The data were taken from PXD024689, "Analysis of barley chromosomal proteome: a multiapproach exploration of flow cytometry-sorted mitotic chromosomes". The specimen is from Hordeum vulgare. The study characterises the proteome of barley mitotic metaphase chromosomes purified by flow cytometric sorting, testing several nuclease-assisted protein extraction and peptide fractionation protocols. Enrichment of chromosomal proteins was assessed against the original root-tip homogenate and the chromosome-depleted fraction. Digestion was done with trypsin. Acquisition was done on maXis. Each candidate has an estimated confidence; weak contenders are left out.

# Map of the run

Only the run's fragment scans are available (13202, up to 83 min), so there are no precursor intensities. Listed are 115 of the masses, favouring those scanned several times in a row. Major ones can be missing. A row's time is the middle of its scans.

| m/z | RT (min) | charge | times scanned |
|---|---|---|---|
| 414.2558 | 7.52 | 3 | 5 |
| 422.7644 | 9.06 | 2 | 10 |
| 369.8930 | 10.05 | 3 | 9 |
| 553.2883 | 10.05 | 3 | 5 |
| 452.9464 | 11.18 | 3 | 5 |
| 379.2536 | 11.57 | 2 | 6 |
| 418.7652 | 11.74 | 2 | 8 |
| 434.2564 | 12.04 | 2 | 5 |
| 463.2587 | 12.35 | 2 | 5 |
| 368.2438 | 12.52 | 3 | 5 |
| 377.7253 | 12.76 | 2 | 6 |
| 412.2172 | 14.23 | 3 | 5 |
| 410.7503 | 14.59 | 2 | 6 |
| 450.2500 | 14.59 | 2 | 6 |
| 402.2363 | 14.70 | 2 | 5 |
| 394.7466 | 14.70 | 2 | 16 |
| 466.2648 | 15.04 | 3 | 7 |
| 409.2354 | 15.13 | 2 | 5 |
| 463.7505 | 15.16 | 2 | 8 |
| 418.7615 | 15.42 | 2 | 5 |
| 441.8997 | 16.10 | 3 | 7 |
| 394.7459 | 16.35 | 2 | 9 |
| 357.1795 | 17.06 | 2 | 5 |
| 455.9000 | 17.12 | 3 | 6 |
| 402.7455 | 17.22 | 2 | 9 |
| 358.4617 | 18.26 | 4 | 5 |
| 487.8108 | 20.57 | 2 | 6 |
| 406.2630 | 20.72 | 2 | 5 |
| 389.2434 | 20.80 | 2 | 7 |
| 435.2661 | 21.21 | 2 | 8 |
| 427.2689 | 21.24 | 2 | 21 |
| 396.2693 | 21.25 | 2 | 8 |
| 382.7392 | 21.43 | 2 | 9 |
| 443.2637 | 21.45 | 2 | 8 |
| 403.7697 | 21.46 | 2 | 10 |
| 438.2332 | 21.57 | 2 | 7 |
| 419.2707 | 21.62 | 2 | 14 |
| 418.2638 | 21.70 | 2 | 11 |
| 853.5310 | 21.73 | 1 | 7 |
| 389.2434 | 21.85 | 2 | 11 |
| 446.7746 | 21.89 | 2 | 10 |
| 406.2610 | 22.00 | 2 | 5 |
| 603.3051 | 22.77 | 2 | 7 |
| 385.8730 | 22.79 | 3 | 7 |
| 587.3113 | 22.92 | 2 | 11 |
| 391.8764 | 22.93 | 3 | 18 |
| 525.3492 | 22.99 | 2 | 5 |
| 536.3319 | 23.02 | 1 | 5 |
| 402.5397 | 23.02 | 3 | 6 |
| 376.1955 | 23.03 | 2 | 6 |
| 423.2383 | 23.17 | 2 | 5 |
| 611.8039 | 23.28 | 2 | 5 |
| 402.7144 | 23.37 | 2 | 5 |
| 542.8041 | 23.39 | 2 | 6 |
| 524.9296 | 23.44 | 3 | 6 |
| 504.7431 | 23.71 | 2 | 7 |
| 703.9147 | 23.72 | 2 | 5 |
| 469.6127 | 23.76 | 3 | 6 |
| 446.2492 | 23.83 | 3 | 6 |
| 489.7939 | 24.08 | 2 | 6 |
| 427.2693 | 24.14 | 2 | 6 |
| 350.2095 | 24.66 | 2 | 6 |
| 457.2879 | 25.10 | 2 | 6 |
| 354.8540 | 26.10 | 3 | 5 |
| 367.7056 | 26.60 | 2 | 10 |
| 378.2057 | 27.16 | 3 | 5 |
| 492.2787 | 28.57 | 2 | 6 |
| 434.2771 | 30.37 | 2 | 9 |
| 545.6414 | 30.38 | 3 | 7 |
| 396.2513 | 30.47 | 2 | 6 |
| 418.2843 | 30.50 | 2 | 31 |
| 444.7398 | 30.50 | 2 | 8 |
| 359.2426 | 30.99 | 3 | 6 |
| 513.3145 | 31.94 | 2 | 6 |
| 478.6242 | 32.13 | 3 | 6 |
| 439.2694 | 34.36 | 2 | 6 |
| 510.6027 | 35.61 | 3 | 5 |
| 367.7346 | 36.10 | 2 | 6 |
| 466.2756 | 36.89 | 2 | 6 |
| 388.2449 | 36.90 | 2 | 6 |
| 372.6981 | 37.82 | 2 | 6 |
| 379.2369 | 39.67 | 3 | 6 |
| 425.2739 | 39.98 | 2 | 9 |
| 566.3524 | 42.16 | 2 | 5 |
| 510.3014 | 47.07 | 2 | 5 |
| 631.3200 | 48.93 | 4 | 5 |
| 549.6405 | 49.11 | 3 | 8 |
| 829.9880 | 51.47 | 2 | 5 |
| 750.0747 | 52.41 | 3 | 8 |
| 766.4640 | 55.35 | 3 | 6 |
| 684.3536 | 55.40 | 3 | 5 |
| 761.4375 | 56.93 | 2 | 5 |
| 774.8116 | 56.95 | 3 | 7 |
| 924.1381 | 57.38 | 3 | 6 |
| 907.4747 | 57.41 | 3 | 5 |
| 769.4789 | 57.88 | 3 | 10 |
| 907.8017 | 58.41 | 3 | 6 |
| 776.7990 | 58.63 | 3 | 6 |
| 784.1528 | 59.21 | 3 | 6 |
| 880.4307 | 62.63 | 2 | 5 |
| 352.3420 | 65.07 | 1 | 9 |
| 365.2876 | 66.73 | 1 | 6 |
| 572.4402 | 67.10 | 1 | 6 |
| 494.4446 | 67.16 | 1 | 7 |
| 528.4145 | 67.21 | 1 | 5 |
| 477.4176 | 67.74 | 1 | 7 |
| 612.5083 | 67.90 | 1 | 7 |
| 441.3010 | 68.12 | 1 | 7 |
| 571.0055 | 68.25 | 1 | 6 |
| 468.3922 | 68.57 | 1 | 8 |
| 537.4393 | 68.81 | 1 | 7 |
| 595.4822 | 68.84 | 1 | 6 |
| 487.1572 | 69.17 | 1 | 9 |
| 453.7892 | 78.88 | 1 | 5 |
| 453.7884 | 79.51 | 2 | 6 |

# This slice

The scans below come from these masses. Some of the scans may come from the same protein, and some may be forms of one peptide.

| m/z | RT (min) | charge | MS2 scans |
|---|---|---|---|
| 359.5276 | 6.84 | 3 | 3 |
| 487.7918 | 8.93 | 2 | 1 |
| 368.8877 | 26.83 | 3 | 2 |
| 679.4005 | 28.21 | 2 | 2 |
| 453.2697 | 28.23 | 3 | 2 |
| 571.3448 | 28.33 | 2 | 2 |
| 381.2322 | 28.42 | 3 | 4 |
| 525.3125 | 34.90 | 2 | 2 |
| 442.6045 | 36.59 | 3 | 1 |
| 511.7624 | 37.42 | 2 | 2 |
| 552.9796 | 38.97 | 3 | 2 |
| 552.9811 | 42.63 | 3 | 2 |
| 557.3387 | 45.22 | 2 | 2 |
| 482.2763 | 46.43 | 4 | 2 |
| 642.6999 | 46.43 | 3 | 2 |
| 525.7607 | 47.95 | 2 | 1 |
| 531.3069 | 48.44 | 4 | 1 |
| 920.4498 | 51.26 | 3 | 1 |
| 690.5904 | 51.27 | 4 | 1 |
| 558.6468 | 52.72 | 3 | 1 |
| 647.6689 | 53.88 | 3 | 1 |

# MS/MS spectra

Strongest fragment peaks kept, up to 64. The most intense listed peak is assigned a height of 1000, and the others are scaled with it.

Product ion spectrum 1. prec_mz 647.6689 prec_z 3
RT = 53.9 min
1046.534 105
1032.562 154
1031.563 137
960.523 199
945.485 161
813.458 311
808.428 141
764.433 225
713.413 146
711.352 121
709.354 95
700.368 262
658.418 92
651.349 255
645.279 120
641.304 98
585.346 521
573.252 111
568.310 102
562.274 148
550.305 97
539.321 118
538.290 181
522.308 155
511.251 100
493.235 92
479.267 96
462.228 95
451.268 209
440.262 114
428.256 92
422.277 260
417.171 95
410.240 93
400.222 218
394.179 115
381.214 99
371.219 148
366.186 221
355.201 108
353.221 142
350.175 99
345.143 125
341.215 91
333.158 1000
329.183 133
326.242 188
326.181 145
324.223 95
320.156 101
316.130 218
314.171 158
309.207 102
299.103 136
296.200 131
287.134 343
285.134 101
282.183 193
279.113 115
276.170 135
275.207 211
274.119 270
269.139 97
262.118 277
Possible identities:
1. LTGRSDETVSMIEAYLR (likely)
Matched peaks:
651.35 y5
764.43 y6
451.27 y3
522.31 y4
326.18 y5 2+
428.26 b4

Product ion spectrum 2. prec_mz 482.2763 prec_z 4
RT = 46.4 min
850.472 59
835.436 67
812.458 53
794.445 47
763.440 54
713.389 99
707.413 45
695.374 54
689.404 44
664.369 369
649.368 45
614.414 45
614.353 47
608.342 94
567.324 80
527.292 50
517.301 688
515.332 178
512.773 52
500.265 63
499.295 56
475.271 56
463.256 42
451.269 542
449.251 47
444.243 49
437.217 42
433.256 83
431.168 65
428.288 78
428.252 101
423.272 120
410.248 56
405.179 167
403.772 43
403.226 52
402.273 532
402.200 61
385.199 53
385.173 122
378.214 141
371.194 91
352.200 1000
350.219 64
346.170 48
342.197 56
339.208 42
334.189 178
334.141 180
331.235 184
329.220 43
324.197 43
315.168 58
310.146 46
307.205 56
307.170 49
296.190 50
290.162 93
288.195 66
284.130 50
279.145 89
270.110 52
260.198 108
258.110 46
Possible identities:
1. TIHVPTGEKLSVFDAALK (near certain)
Matched peaks:
352.20 b3
517.30 y5
451.27 b4
402.27 y4
664.37 y6
331.24 y3
334.14 int FDA
334.19 b3-H2O
405.18 int FDAA
385.17 int PTGE
423.27 a4
260.20 y2
428.25 int GEKL
371.19 int DAAL
433.26 b4-H2O
428.29 int KLSV
835.44 b8
350.22 int IHV
850.47 y8
315.17 int GEK
499.30 y5-H2O
763.44 y7
258.11 int DAA
649.37 b6
329.22 int KLS

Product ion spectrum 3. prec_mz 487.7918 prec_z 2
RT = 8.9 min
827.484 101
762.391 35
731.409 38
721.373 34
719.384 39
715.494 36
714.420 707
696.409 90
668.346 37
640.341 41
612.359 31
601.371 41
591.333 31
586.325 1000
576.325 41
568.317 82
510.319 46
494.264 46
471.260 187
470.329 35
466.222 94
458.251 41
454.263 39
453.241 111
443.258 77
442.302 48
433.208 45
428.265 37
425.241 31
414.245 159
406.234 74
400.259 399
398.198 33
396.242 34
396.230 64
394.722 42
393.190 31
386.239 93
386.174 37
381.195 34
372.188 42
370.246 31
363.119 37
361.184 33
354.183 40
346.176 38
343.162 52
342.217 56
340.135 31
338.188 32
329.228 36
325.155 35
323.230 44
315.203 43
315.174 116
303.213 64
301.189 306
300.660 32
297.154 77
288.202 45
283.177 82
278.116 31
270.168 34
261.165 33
Possible identities:
1. FLKGEVGPK (very likely)
Matched peaks:
586.33 y6
714.42 y7
400.26 y4
301.19 y3
696.41 y7-H2O
283.18 y3-H2O
568.32 y6-H2O
343.16 int GEVG
731.41 b7
428.27 b4-H2O
261.17 b2

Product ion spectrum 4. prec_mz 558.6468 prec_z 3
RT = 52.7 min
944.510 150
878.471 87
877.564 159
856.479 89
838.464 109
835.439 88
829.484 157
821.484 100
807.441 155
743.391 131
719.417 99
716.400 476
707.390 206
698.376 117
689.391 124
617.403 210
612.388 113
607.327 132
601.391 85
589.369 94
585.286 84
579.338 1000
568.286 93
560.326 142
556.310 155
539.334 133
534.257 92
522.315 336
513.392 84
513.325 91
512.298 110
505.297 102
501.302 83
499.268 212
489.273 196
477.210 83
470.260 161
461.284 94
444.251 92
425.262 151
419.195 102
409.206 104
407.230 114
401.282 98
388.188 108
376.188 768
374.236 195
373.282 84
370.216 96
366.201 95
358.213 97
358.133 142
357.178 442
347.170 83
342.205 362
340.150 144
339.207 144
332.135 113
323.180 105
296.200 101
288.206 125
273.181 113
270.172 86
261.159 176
Possible identities:
1. FLDILQDLHGPHLR (near certain)
Matched peaks:
579.34 y5
376.19 b3
716.40 y6
357.18 int LQD
342.21 int LDI
522.32 y4
707.39 y12 2+
489.27 b4
261.16 b2
470.26 int DILQ
829.48 y7
425.26 y3
944.51 y8
288.21 y2
698.38 y12-H2O 2+
505.30 y4-NH3
568.29 b10-NH3 2+

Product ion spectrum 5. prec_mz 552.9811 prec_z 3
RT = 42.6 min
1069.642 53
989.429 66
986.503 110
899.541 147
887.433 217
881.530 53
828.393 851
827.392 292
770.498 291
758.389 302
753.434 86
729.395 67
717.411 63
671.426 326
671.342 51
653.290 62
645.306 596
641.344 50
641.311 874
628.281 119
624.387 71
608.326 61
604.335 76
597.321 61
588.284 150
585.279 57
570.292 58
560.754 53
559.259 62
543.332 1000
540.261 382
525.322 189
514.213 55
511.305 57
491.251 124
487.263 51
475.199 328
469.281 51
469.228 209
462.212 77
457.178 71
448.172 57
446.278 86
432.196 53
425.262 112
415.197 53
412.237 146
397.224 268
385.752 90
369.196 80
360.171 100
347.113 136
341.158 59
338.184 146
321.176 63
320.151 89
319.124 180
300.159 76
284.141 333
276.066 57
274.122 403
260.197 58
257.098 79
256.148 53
Possible identities:
1. KAC[Carbamidomethyl]DLGLEVKPWIK (near certain)
Matched peaks:
543.33 y4
645.31 b6
475.20 b4
671.43 y5
758.39 b7
770.50 y6
397.22 int PWI
887.43 b8
525.32 y4-H2O
588.28 b5
899.54 y7
412.24 int KPW
628.28 b6-NH3
986.50 b9
360.17 b3
385.75 y6 2+
446.28 y3
300.16 int GLE
729.40 y12 2+
597.32 b11-H2O 2+
260.20 y2
511.31 int VKPW
881.53 y7-H2O
1069.64 y9

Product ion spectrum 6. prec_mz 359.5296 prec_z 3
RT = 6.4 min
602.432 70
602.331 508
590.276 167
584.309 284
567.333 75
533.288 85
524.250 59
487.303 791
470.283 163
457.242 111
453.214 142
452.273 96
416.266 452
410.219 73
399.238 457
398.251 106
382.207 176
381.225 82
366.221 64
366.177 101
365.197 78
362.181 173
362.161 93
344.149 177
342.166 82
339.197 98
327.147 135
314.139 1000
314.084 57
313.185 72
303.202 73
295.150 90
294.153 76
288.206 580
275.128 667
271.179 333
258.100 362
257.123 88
Possible identities:
1. HHSIDAQLR (very likely)
Matched peaks:
487.30 y4
275.13 b2
288.21 y2
602.33 y5
399.24 y3-NH3
416.27 y3
271.18 y2-NH3
344.15 b3-H2O
590.28 b5
453.21 int HSID
362.16 b3

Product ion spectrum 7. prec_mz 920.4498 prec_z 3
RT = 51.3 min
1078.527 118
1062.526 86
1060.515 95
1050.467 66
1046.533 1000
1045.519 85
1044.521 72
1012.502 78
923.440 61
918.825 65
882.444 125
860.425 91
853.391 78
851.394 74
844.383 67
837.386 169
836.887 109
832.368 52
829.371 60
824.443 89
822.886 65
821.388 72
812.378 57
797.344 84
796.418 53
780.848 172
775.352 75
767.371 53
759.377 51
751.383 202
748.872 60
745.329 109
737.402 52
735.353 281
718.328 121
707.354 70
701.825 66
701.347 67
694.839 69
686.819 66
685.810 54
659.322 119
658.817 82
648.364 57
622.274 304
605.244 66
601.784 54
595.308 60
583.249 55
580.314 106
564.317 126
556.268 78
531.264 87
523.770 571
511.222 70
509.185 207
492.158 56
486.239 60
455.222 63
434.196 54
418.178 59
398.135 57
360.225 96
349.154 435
Possible identities:
1. NAYC[Carbamidomethyl]LLNFGDSITTDHISPAGSIHR (very likely)
Matched peaks:
349.15 b3
622.27 b5
735.35 b6
509.19 b4
882.44 y17 2+
718.33 b6-NH3
824.44 y8
605.24 b5-NH3
595.31 y11 2+
492.16 b4-NH3
796.42 y15 2+
737.40 y7
832.37 b7-NH3

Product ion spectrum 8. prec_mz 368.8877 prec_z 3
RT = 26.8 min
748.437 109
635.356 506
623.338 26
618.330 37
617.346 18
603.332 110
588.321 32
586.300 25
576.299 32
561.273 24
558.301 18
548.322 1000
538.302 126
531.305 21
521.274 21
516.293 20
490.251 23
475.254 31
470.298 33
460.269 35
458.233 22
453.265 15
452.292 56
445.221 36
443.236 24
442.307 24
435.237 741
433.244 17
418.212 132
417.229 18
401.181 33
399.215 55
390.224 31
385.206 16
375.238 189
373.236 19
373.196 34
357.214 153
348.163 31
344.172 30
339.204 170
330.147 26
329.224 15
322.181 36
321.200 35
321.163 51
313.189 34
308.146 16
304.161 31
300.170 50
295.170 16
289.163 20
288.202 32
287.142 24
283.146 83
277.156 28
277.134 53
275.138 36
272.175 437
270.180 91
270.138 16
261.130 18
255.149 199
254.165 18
Possible identities:
1. IDKLPYSIR (near certain)
Matched peaks:
635.36 y5
375.24 y3
339.20 b3-H2O
357.21 b3
538.30 y4
748.44 y6
452.29 b4-H2O
618.33 y5-NH3
470.30 b4
288.20 y2
442.31 a4
521.27 y4-NH3
617.35 y5-H2O
329.22 a3
453.27 b4-NH3

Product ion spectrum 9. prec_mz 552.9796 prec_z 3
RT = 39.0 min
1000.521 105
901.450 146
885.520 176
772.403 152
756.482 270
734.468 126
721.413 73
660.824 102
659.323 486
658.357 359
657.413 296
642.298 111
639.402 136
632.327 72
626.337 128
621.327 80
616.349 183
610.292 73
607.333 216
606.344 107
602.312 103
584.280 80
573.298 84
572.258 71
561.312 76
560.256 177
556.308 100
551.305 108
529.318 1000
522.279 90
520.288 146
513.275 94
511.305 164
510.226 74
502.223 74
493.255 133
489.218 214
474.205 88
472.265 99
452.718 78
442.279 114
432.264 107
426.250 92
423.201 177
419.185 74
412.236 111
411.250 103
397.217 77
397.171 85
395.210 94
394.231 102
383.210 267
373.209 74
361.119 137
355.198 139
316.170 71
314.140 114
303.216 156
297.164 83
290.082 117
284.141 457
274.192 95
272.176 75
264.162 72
Possible identities:
1. KAC[Carbamidomethyl]ELGLEVKPWVK (near certain)
Matched peaks:
529.32 y4
659.32 b6
657.41 y5
756.48 y6
383.21 int PWV
489.22 b4
885.52 y7
511.31 y4-H2O
772.40 b7
901.45 b8
361.12 int AC[Carbamidomethyl]E
412.24 int KPW
642.30 b6-NH3
432.26 y3
1000.52 b9
474.21 int AC[Carbamidomethyl]EL

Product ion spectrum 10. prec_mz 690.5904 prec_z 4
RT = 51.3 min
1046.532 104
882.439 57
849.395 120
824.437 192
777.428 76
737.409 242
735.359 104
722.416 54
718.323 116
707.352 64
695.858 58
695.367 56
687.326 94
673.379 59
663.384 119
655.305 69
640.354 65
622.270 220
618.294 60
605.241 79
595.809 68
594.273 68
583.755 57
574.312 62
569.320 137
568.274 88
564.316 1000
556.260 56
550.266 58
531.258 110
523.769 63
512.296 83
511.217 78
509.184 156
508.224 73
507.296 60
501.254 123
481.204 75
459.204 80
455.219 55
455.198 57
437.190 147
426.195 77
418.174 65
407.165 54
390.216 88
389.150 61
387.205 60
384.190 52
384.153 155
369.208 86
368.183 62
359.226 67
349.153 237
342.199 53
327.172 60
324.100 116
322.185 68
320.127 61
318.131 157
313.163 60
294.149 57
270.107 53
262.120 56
Same neutral mass as scan 7, in a different charge state and at about the same time. Recurring here: scan 7's b3, b4, b5, b6, y7, y8 and y17 2+.
Possible identities:
1. NAYC[Carbamidomethyl]LLNFGDSITTDHISPAGSIHR (very likely)
Matched peaks:
737.41 y7
349.15 b3
622.27 b5
824.44 y8
318.13 int TTD
509.18 b4
437.19 int YC[Carbamidomethyl]L
569.32 y5
501.25 int C[Carbamidomethyl]LLN
849.40 b7
718.32 b6-NH3
735.36 b6
369.21 y7 2+
512.30 y4
605.24 b5-NH3
508.22 int AYC[Carbamidomethyl]L
594.27 a5
640.35 y6
320.13 int FGD
387.21 int C[Carbamidomethyl]LL
882.44 y17 2+

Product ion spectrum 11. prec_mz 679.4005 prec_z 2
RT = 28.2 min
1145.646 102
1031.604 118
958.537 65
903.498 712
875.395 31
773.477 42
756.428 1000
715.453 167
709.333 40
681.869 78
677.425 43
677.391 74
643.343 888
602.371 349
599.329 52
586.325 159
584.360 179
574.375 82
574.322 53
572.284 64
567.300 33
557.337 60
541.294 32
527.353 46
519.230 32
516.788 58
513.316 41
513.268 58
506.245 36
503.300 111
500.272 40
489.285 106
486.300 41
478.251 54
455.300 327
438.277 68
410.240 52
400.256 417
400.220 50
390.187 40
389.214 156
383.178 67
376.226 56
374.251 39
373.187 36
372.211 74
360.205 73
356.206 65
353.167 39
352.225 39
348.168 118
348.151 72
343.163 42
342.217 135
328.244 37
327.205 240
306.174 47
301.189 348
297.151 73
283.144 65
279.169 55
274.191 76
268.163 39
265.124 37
Possible identities:
1. IVNKFLGGEVGPK (near certain)
Matched peaks:
756.43 y8
643.34 y7
903.50 y9
400.26 y4
602.37 b5
301.19 y3
455.30 b4
327.21 b3
584.36 b5-H2O
715.45 b6
586.33 y6
342.22 int VNK
1031.60 y10
503.30 int NKFL
489.29 int VNKF
1145.65 y11
574.38 a5
438.28 b4-NH3
958.54 b9
343.16 int GGEV

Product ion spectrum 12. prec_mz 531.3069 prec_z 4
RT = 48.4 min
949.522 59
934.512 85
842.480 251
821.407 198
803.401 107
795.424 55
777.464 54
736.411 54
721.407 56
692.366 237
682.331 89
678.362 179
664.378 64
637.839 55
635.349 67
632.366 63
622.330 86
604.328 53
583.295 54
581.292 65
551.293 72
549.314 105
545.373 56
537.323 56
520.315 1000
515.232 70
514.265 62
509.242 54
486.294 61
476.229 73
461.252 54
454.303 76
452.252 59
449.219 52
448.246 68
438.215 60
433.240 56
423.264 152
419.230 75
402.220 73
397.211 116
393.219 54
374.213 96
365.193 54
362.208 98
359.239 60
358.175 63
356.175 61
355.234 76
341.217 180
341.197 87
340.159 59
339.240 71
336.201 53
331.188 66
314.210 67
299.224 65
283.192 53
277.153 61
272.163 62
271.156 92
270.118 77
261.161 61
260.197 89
Possible identities:
1. LLLQVAGHKDLLEGDPYLK (very likely)
Matched peaks:
520.32 y4
692.37 y6
821.41 y7
341.22 int LQV
423.26 y3
803.40 y7-H2O
260.20 y2
355.23 int LLQ
454.30 int LLQV
635.35 y5
438.22 int GHKD
365.19 int VAGH

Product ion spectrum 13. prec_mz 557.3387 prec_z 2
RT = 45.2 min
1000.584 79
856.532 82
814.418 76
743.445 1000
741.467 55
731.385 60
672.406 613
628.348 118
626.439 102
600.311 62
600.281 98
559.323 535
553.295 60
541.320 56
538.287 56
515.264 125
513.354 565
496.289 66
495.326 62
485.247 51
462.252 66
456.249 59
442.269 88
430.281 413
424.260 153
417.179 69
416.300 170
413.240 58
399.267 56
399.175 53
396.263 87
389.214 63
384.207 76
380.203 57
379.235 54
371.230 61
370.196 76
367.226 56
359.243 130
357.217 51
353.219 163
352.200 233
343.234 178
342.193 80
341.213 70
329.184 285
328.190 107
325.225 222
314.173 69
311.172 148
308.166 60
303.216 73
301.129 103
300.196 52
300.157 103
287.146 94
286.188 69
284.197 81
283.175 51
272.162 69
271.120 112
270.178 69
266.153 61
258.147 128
Possible identities:
1. LGSIAIEAALR (near certain)
Matched peaks:
743.45 y7
672.41 y6
559.32 y5
430.28 y4
329.18 int GSIA
343.23 a4
353.22 b4-H2O
424.26 b5-H2O
359.24 y3
258.15 b3
328.19 y6-NH3 2+
442.27 b5
856.53 y8
1000.58 y10
314.17 int AIE
272.16 int SIA
371.23 b4
541.32 y5-H2O

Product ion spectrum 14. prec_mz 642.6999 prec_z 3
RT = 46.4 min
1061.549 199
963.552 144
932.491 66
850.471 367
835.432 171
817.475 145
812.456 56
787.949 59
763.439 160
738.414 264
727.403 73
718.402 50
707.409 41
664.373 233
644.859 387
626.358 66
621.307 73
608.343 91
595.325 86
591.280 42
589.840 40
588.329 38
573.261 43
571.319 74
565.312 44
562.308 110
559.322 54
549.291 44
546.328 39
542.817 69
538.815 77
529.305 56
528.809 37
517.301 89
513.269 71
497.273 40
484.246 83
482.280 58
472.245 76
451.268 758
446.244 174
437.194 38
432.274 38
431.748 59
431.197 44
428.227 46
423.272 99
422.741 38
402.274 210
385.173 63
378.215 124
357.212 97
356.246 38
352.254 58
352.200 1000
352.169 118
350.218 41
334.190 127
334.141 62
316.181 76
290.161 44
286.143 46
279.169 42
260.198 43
The same neutral mass as scan 2, at another charge and at about the same time. Recurring here: scan 2's b4, b8, y2, y4, y5, y6, y7 and y8.
Possible identities:
1. TIHVPTGEKLSVFDAALK (near certain)
Matched peaks:
352.20 b3
451.27 b4
850.47 y8
738.41 y14 2+
664.37 y6
402.27 y4
835.43 b8
763.44 y7
963.55 y9
334.19 b3-H2O
423.27 a4
517.30 y5
538.82 b10 2+
316.18 b6-H2O 2+
571.32 y16 3+
513.27 int PTGEK
626.36 int PTGEKL
385.17 int PTGE
334.14 int FDA
787.95 y15 2+
482.28 y9 2+
260.20 y2
350.22 int IHV
546.33 y10 2+

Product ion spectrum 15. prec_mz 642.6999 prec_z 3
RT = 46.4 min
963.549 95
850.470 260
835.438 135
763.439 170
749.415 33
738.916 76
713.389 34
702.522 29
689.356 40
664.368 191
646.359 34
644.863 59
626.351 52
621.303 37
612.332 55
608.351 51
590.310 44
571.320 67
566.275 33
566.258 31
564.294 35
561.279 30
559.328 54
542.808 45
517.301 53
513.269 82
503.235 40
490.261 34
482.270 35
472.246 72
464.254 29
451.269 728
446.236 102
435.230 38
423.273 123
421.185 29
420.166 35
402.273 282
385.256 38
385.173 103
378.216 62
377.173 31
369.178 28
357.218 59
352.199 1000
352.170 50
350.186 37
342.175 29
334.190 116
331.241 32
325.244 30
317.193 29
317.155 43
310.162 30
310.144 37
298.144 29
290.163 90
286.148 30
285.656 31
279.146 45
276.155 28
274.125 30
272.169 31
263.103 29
The same precursor as scan 14 and at about the same time. Recurring here: scan 14's b8, y4, y5, y6, y7, y8, y9 and y16 3+.
Possible identities:
1. TIHVPTGEKLSVFDAALK (near certain)
Matched peaks:
352.20 b3
451.27 b4
402.27 y4
850.47 y8
664.37 y6
763.44 y7
835.44 b8
423.27 a4
334.19 b3-H2O
385.17 int PTGE
963.55 y9
513.27 int PTGEK
571.32 y16 3+
517.30 y5
626.35 int PTGEKL
482.27 b9 2+
646.36 y6-H2O
263.10 int FD

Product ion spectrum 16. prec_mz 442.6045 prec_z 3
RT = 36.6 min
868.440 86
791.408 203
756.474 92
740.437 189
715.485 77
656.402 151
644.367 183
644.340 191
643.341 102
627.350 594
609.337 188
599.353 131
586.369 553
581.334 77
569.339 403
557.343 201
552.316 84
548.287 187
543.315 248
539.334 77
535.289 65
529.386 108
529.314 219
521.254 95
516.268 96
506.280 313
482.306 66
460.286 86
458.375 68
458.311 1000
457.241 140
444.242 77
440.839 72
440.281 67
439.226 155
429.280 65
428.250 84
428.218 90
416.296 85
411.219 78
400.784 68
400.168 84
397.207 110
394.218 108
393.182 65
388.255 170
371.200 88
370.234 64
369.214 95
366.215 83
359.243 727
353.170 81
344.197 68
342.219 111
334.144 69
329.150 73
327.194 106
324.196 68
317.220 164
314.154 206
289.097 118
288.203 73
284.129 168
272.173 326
Possible identities:
1. KAQELGLQVLAR (near certain)
Matched peaks:
458.31 y4
359.24 y3
627.35 b6
586.37 y5
569.34 y5-NH3
740.44 b7
609.34 b6-H2O
439.23 b4-H2O
457.24 b4
599.35 y11 2+
342.22 y3-NH3
756.47 y7
428.22 int QELG
552.32 b5-H2O
329.15 int AQE

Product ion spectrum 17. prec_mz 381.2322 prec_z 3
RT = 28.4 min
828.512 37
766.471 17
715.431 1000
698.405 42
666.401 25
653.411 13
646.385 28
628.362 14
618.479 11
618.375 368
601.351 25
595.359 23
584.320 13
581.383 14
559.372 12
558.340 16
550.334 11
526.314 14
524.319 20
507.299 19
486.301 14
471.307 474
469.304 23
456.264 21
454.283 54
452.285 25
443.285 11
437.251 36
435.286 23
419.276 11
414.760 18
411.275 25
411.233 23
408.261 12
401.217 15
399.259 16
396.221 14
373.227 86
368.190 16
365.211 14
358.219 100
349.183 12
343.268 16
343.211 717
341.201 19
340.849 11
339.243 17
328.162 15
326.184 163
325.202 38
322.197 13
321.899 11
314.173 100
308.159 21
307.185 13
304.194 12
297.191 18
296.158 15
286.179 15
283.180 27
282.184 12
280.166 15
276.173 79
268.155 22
Possible identities:
1. LAEIPFKPAR (near certain)
Matched peaks:
715.43 y6
343.21 y3
471.31 y4
618.38 y5
326.18 y3-NH3
358.22 y6 2+
314.17 b3
373.23 int PFK
276.17 int FK
454.28 y4-NH3
698.41 y6-NH3
325.20 y3-H2O
828.51 y7
601.35 y5-NH3
414.76 y7 2+
297.19 int KPA
286.18 a3

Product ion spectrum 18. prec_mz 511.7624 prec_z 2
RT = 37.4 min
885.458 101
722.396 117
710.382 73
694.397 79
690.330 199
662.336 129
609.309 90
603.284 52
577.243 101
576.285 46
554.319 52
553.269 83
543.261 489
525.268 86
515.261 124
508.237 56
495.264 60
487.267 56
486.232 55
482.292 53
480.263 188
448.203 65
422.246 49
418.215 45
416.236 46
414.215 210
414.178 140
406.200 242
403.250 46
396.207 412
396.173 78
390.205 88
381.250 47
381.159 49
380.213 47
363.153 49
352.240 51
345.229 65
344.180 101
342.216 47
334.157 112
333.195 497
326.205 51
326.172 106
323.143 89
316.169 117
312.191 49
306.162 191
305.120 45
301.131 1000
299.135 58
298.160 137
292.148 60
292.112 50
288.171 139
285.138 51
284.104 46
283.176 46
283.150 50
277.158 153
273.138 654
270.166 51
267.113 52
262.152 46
Possible identities:
1. HYIEFWK (near certain)
Matched peaks:
301.13 b2
273.14 a2
333.20 y2
543.26 b4
396.21 b3-H2O
406.20 int YIE
414.22 b3
690.33 b5
306.16 int FW-CO
480.26 y3
277.16 int YI
662.34 a5
722.40 y5
316.17 y2-NH3
334.16 int FW
885.46 y6
609.31 y4
390.21 int IEF
553.27 int YIEF
576.29 int IEFW

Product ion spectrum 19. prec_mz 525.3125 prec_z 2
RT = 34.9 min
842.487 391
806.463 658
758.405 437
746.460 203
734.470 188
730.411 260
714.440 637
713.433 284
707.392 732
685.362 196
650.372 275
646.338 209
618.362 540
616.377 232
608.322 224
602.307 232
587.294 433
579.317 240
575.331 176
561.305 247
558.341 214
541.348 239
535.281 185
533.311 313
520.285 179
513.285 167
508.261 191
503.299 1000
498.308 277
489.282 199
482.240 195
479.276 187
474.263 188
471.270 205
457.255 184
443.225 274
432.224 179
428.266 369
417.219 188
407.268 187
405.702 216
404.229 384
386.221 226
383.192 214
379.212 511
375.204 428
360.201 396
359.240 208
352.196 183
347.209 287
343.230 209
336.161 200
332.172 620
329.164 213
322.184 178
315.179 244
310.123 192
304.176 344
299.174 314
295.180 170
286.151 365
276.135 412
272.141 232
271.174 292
Possible identities:
1. VGFKGFAVPK (toss-up)
Matched peaks:
707.39 b7
806.46 b8
618.36 y6
286.15 b3-H2O
343.23 y3
471.27 b5-H2O
746.46 y7
489.28 b5

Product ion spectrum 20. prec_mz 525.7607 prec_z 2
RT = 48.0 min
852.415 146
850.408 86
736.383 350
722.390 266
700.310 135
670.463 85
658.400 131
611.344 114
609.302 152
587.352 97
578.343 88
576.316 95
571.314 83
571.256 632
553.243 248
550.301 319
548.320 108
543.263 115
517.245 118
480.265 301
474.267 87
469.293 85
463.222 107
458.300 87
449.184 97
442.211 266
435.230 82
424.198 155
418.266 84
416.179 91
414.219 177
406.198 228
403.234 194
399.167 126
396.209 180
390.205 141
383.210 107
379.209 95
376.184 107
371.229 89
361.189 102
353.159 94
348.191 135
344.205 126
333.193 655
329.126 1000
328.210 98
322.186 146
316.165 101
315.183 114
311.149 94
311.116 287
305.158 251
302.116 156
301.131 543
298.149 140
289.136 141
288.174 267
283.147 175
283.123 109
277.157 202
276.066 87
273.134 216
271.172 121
Relative to scan 18, this peptide measures about 28.00 Da heavier. The peaks in common include scan 18's y2, y3, y4 and y5. Shifted by that mass: that scan's b2 to 329.13, b3 to 442.21, b4 to 571.26.
Possible identities:
1. [Formyl]-HYIEFWK (very likely)
Matched peaks:
329.13 b2
333.19 y2
571.26 b4
301.13 a2
480.27 y3
311.12 b2-H2O
442.21 b3
722.39 y5
305.16 y4 2+
553.24 b4-H2O
406.20 int YIE
277.16 int YI
414.22 a3
424.20 b3-H2O
609.30 y4
390.21 int IEF
700.31 b5-H2O
517.25 prec-NH3 2+
543.26 a4
315.18 y2-H2O
316.17 y2-NH3

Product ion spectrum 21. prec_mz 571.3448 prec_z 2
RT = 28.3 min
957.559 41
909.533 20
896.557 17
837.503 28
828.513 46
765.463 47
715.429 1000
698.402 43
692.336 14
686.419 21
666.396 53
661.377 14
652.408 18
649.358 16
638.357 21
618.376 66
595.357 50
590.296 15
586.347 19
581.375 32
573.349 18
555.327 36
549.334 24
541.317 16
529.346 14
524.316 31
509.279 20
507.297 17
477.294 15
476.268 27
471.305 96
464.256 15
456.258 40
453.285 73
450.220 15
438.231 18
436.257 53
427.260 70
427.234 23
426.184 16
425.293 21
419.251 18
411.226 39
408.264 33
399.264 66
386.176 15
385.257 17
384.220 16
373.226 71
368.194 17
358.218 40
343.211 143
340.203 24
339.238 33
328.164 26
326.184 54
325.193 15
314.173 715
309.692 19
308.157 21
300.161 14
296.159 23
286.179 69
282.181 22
The same neutral mass as scan 17, at another charge and at about the same time. Shared peaks include scan 17's b3, y3, y4, y5, y6, y6 2+ and y7.
Possible identities:
1. LAEIPFKPAR (near certain)
Matched peaks:
715.43 y6
314.17 b3
343.21 y3
471.31 y4
373.23 int PFK
427.26 b4
286.18 a3
399.26 a4
618.38 y5
326.18 y3-NH3
828.51 y7
698.40 y6-NH3
957.56 y8
358.22 y6 2+
411.23 int AEIP
524.32 b5
296.16 b3-H2O
309.69 y5 2+
541.32 int PFKPA

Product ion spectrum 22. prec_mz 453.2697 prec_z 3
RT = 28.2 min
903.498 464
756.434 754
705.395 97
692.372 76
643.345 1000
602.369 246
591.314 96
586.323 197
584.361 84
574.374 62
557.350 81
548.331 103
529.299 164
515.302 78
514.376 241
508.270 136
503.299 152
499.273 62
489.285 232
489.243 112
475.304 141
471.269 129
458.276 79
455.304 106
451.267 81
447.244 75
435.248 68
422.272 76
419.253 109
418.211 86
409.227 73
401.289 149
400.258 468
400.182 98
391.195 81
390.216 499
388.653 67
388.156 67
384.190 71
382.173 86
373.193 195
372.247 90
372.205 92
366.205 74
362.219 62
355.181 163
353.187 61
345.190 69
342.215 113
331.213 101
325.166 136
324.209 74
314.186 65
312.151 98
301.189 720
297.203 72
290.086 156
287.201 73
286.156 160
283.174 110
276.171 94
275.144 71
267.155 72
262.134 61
Same neutral mass as scan 11, at another charge and at about the same time. Shared peaks include that scan's b4, b5, y3, y4, y6, y7, y8 and y9.
Possible identities:
1. IVNKFLGGEVGPK (near certain)
Matched peaks:
643.35 y7
756.43 y8
301.19 y3
390.22 int NKF
400.26 y4
903.50 y9
602.37 b5
489.29 int VNKF
586.32 y6
529.30 y5
503.30 int NKFL
342.22 int VNK
455.30 b4
276.17 int KF
584.36 b5-H2O
574.37 a5

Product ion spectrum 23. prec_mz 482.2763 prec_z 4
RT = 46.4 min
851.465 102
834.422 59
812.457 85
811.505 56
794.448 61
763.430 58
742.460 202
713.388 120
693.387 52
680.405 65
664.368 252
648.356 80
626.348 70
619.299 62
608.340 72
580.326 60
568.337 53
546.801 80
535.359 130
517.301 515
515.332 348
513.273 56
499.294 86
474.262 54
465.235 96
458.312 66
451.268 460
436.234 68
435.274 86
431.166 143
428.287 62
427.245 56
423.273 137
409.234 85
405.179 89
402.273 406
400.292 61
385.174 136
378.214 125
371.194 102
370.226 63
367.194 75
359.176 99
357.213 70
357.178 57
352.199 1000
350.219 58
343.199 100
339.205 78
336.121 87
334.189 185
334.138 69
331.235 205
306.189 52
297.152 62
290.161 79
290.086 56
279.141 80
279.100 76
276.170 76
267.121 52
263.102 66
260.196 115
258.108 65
The same precursor as scan 2 and at about the same time. Recurring here: scan 2's b3, b4, y2, y3, y4, y5, y6 and y7.
Possible identities:
1. TIHVPTGEKLSVFDAALK (very likely)
Matched peaks:
352.20 b3
517.30 y5
451.27 b4
402.27 y4
664.37 y6
331.24 y3
334.19 b3-H2O
423.27 a4
385.17 int PTGE
260.20 y2
371.19 int DAAL
405.18 int FDAA
499.29 y5-H2O
263.10 int FD
258.11 int DAA
428.29 int KLSV
350.22 int IHV
763.43 y7
513.27 int PTGEK

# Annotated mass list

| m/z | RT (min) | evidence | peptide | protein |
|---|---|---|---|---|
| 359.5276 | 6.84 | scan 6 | HHSIDAQLR | a variant or close relative of phosphoenolpyruvate carboxylase (F2DPX3) |
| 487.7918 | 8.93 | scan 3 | FLKGEVGPK | a variant or close relative of Aconitate hydratase (F2CS40) |
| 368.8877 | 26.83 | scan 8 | IDKLPYSIR | Aconitate hydratase (F2CS40) |
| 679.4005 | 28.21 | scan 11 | IVNKFLGGEVGPK | Aconitate hydratase (F2CS40) |
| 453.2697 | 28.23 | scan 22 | IVNKFLGGEVGPK | Aconitate hydratase (F2CS40) |
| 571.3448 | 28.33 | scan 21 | LAEIPFKPAR | Aconitate hydratase (F2CS40) |
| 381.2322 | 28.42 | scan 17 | LAEIPFKPAR | Aconitate hydratase (F2CS40) |
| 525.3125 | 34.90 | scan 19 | VGFKGFAVPK (uncertain) | Aconitate hydratase (F2CS40), if the peptide is right |
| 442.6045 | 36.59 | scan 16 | KAQELGLQVLAR | Acetyl-CoA C-acetyltransferase (A0A8I7B8T8) |
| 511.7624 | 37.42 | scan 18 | HYIEFWK | phosphoenolpyruvate carboxylase (F2DPX3) |
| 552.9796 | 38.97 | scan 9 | KAC[Carbamidomethyl]ELGLEVKPWVK | Aconitate hydratase (F2CS40) |
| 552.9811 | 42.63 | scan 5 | KAC[Carbamidomethyl]DLGLEVKPWIK | a variant or close relative of Aconitate hydratase (F2CS40) |
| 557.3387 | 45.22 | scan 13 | LGSIAIEAALR | Acetyl-CoA C-acetyltransferase (A0A8I7B8T8) |
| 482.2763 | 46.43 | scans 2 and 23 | TIHVPTGEKLSVFDAALK | Aconitate hydratase (F2CS40) |
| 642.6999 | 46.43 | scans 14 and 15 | TIHVPTGEKLSVFDAALK | Aconitate hydratase (F2CS40) |
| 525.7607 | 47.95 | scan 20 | [Formyl]-HYIEFWK | phosphoenolpyruvate carboxylase (F2DPX3) |
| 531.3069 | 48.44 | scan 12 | LLLQVAGHKDLLEGDPYLK | phosphoenolpyruvate carboxylase (F2DPX3) |
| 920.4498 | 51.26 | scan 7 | NAYC[Carbamidomethyl]LLNFGDSITTDHISPAGSIHR | Aconitate hydratase (F2CS40) |
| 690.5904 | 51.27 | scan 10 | NAYC[Carbamidomethyl]LLNFGDSITTDHISPAGSIHR | Aconitate hydratase (F2CS40) |
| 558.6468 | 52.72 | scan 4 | FLDILQDLHGPHLR | a variant or close relative of phosphoenolpyruvate carboxylase (F2DPX3) |
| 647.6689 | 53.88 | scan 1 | LTGRSDETVSMIEAYLR (uncertain) | Aconitate hydratase (F2CS40), if the peptide is right |

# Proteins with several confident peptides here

- Scans 2, 3, 5, 7, 8, 9, 10, 11, 14, 15, 17, 21, 22 and 23: 8 peptides of Aconitate hydratase (F2CS40) or of its close relatives. Scans 1 and 19 may belong here too.
- Scans 4, 6, 12, 18 and 20: 4 peptides of phosphoenolpyruvate carboxylase (F2DPX3) or of its close relatives.
- Scans 13 and 16: 2 peptides of Acetyl-CoA C-acetyltransferase (LOC123395371, A0A8I7B8T8). These scans cover residues 33-43 and 269-280 of its 398 residues.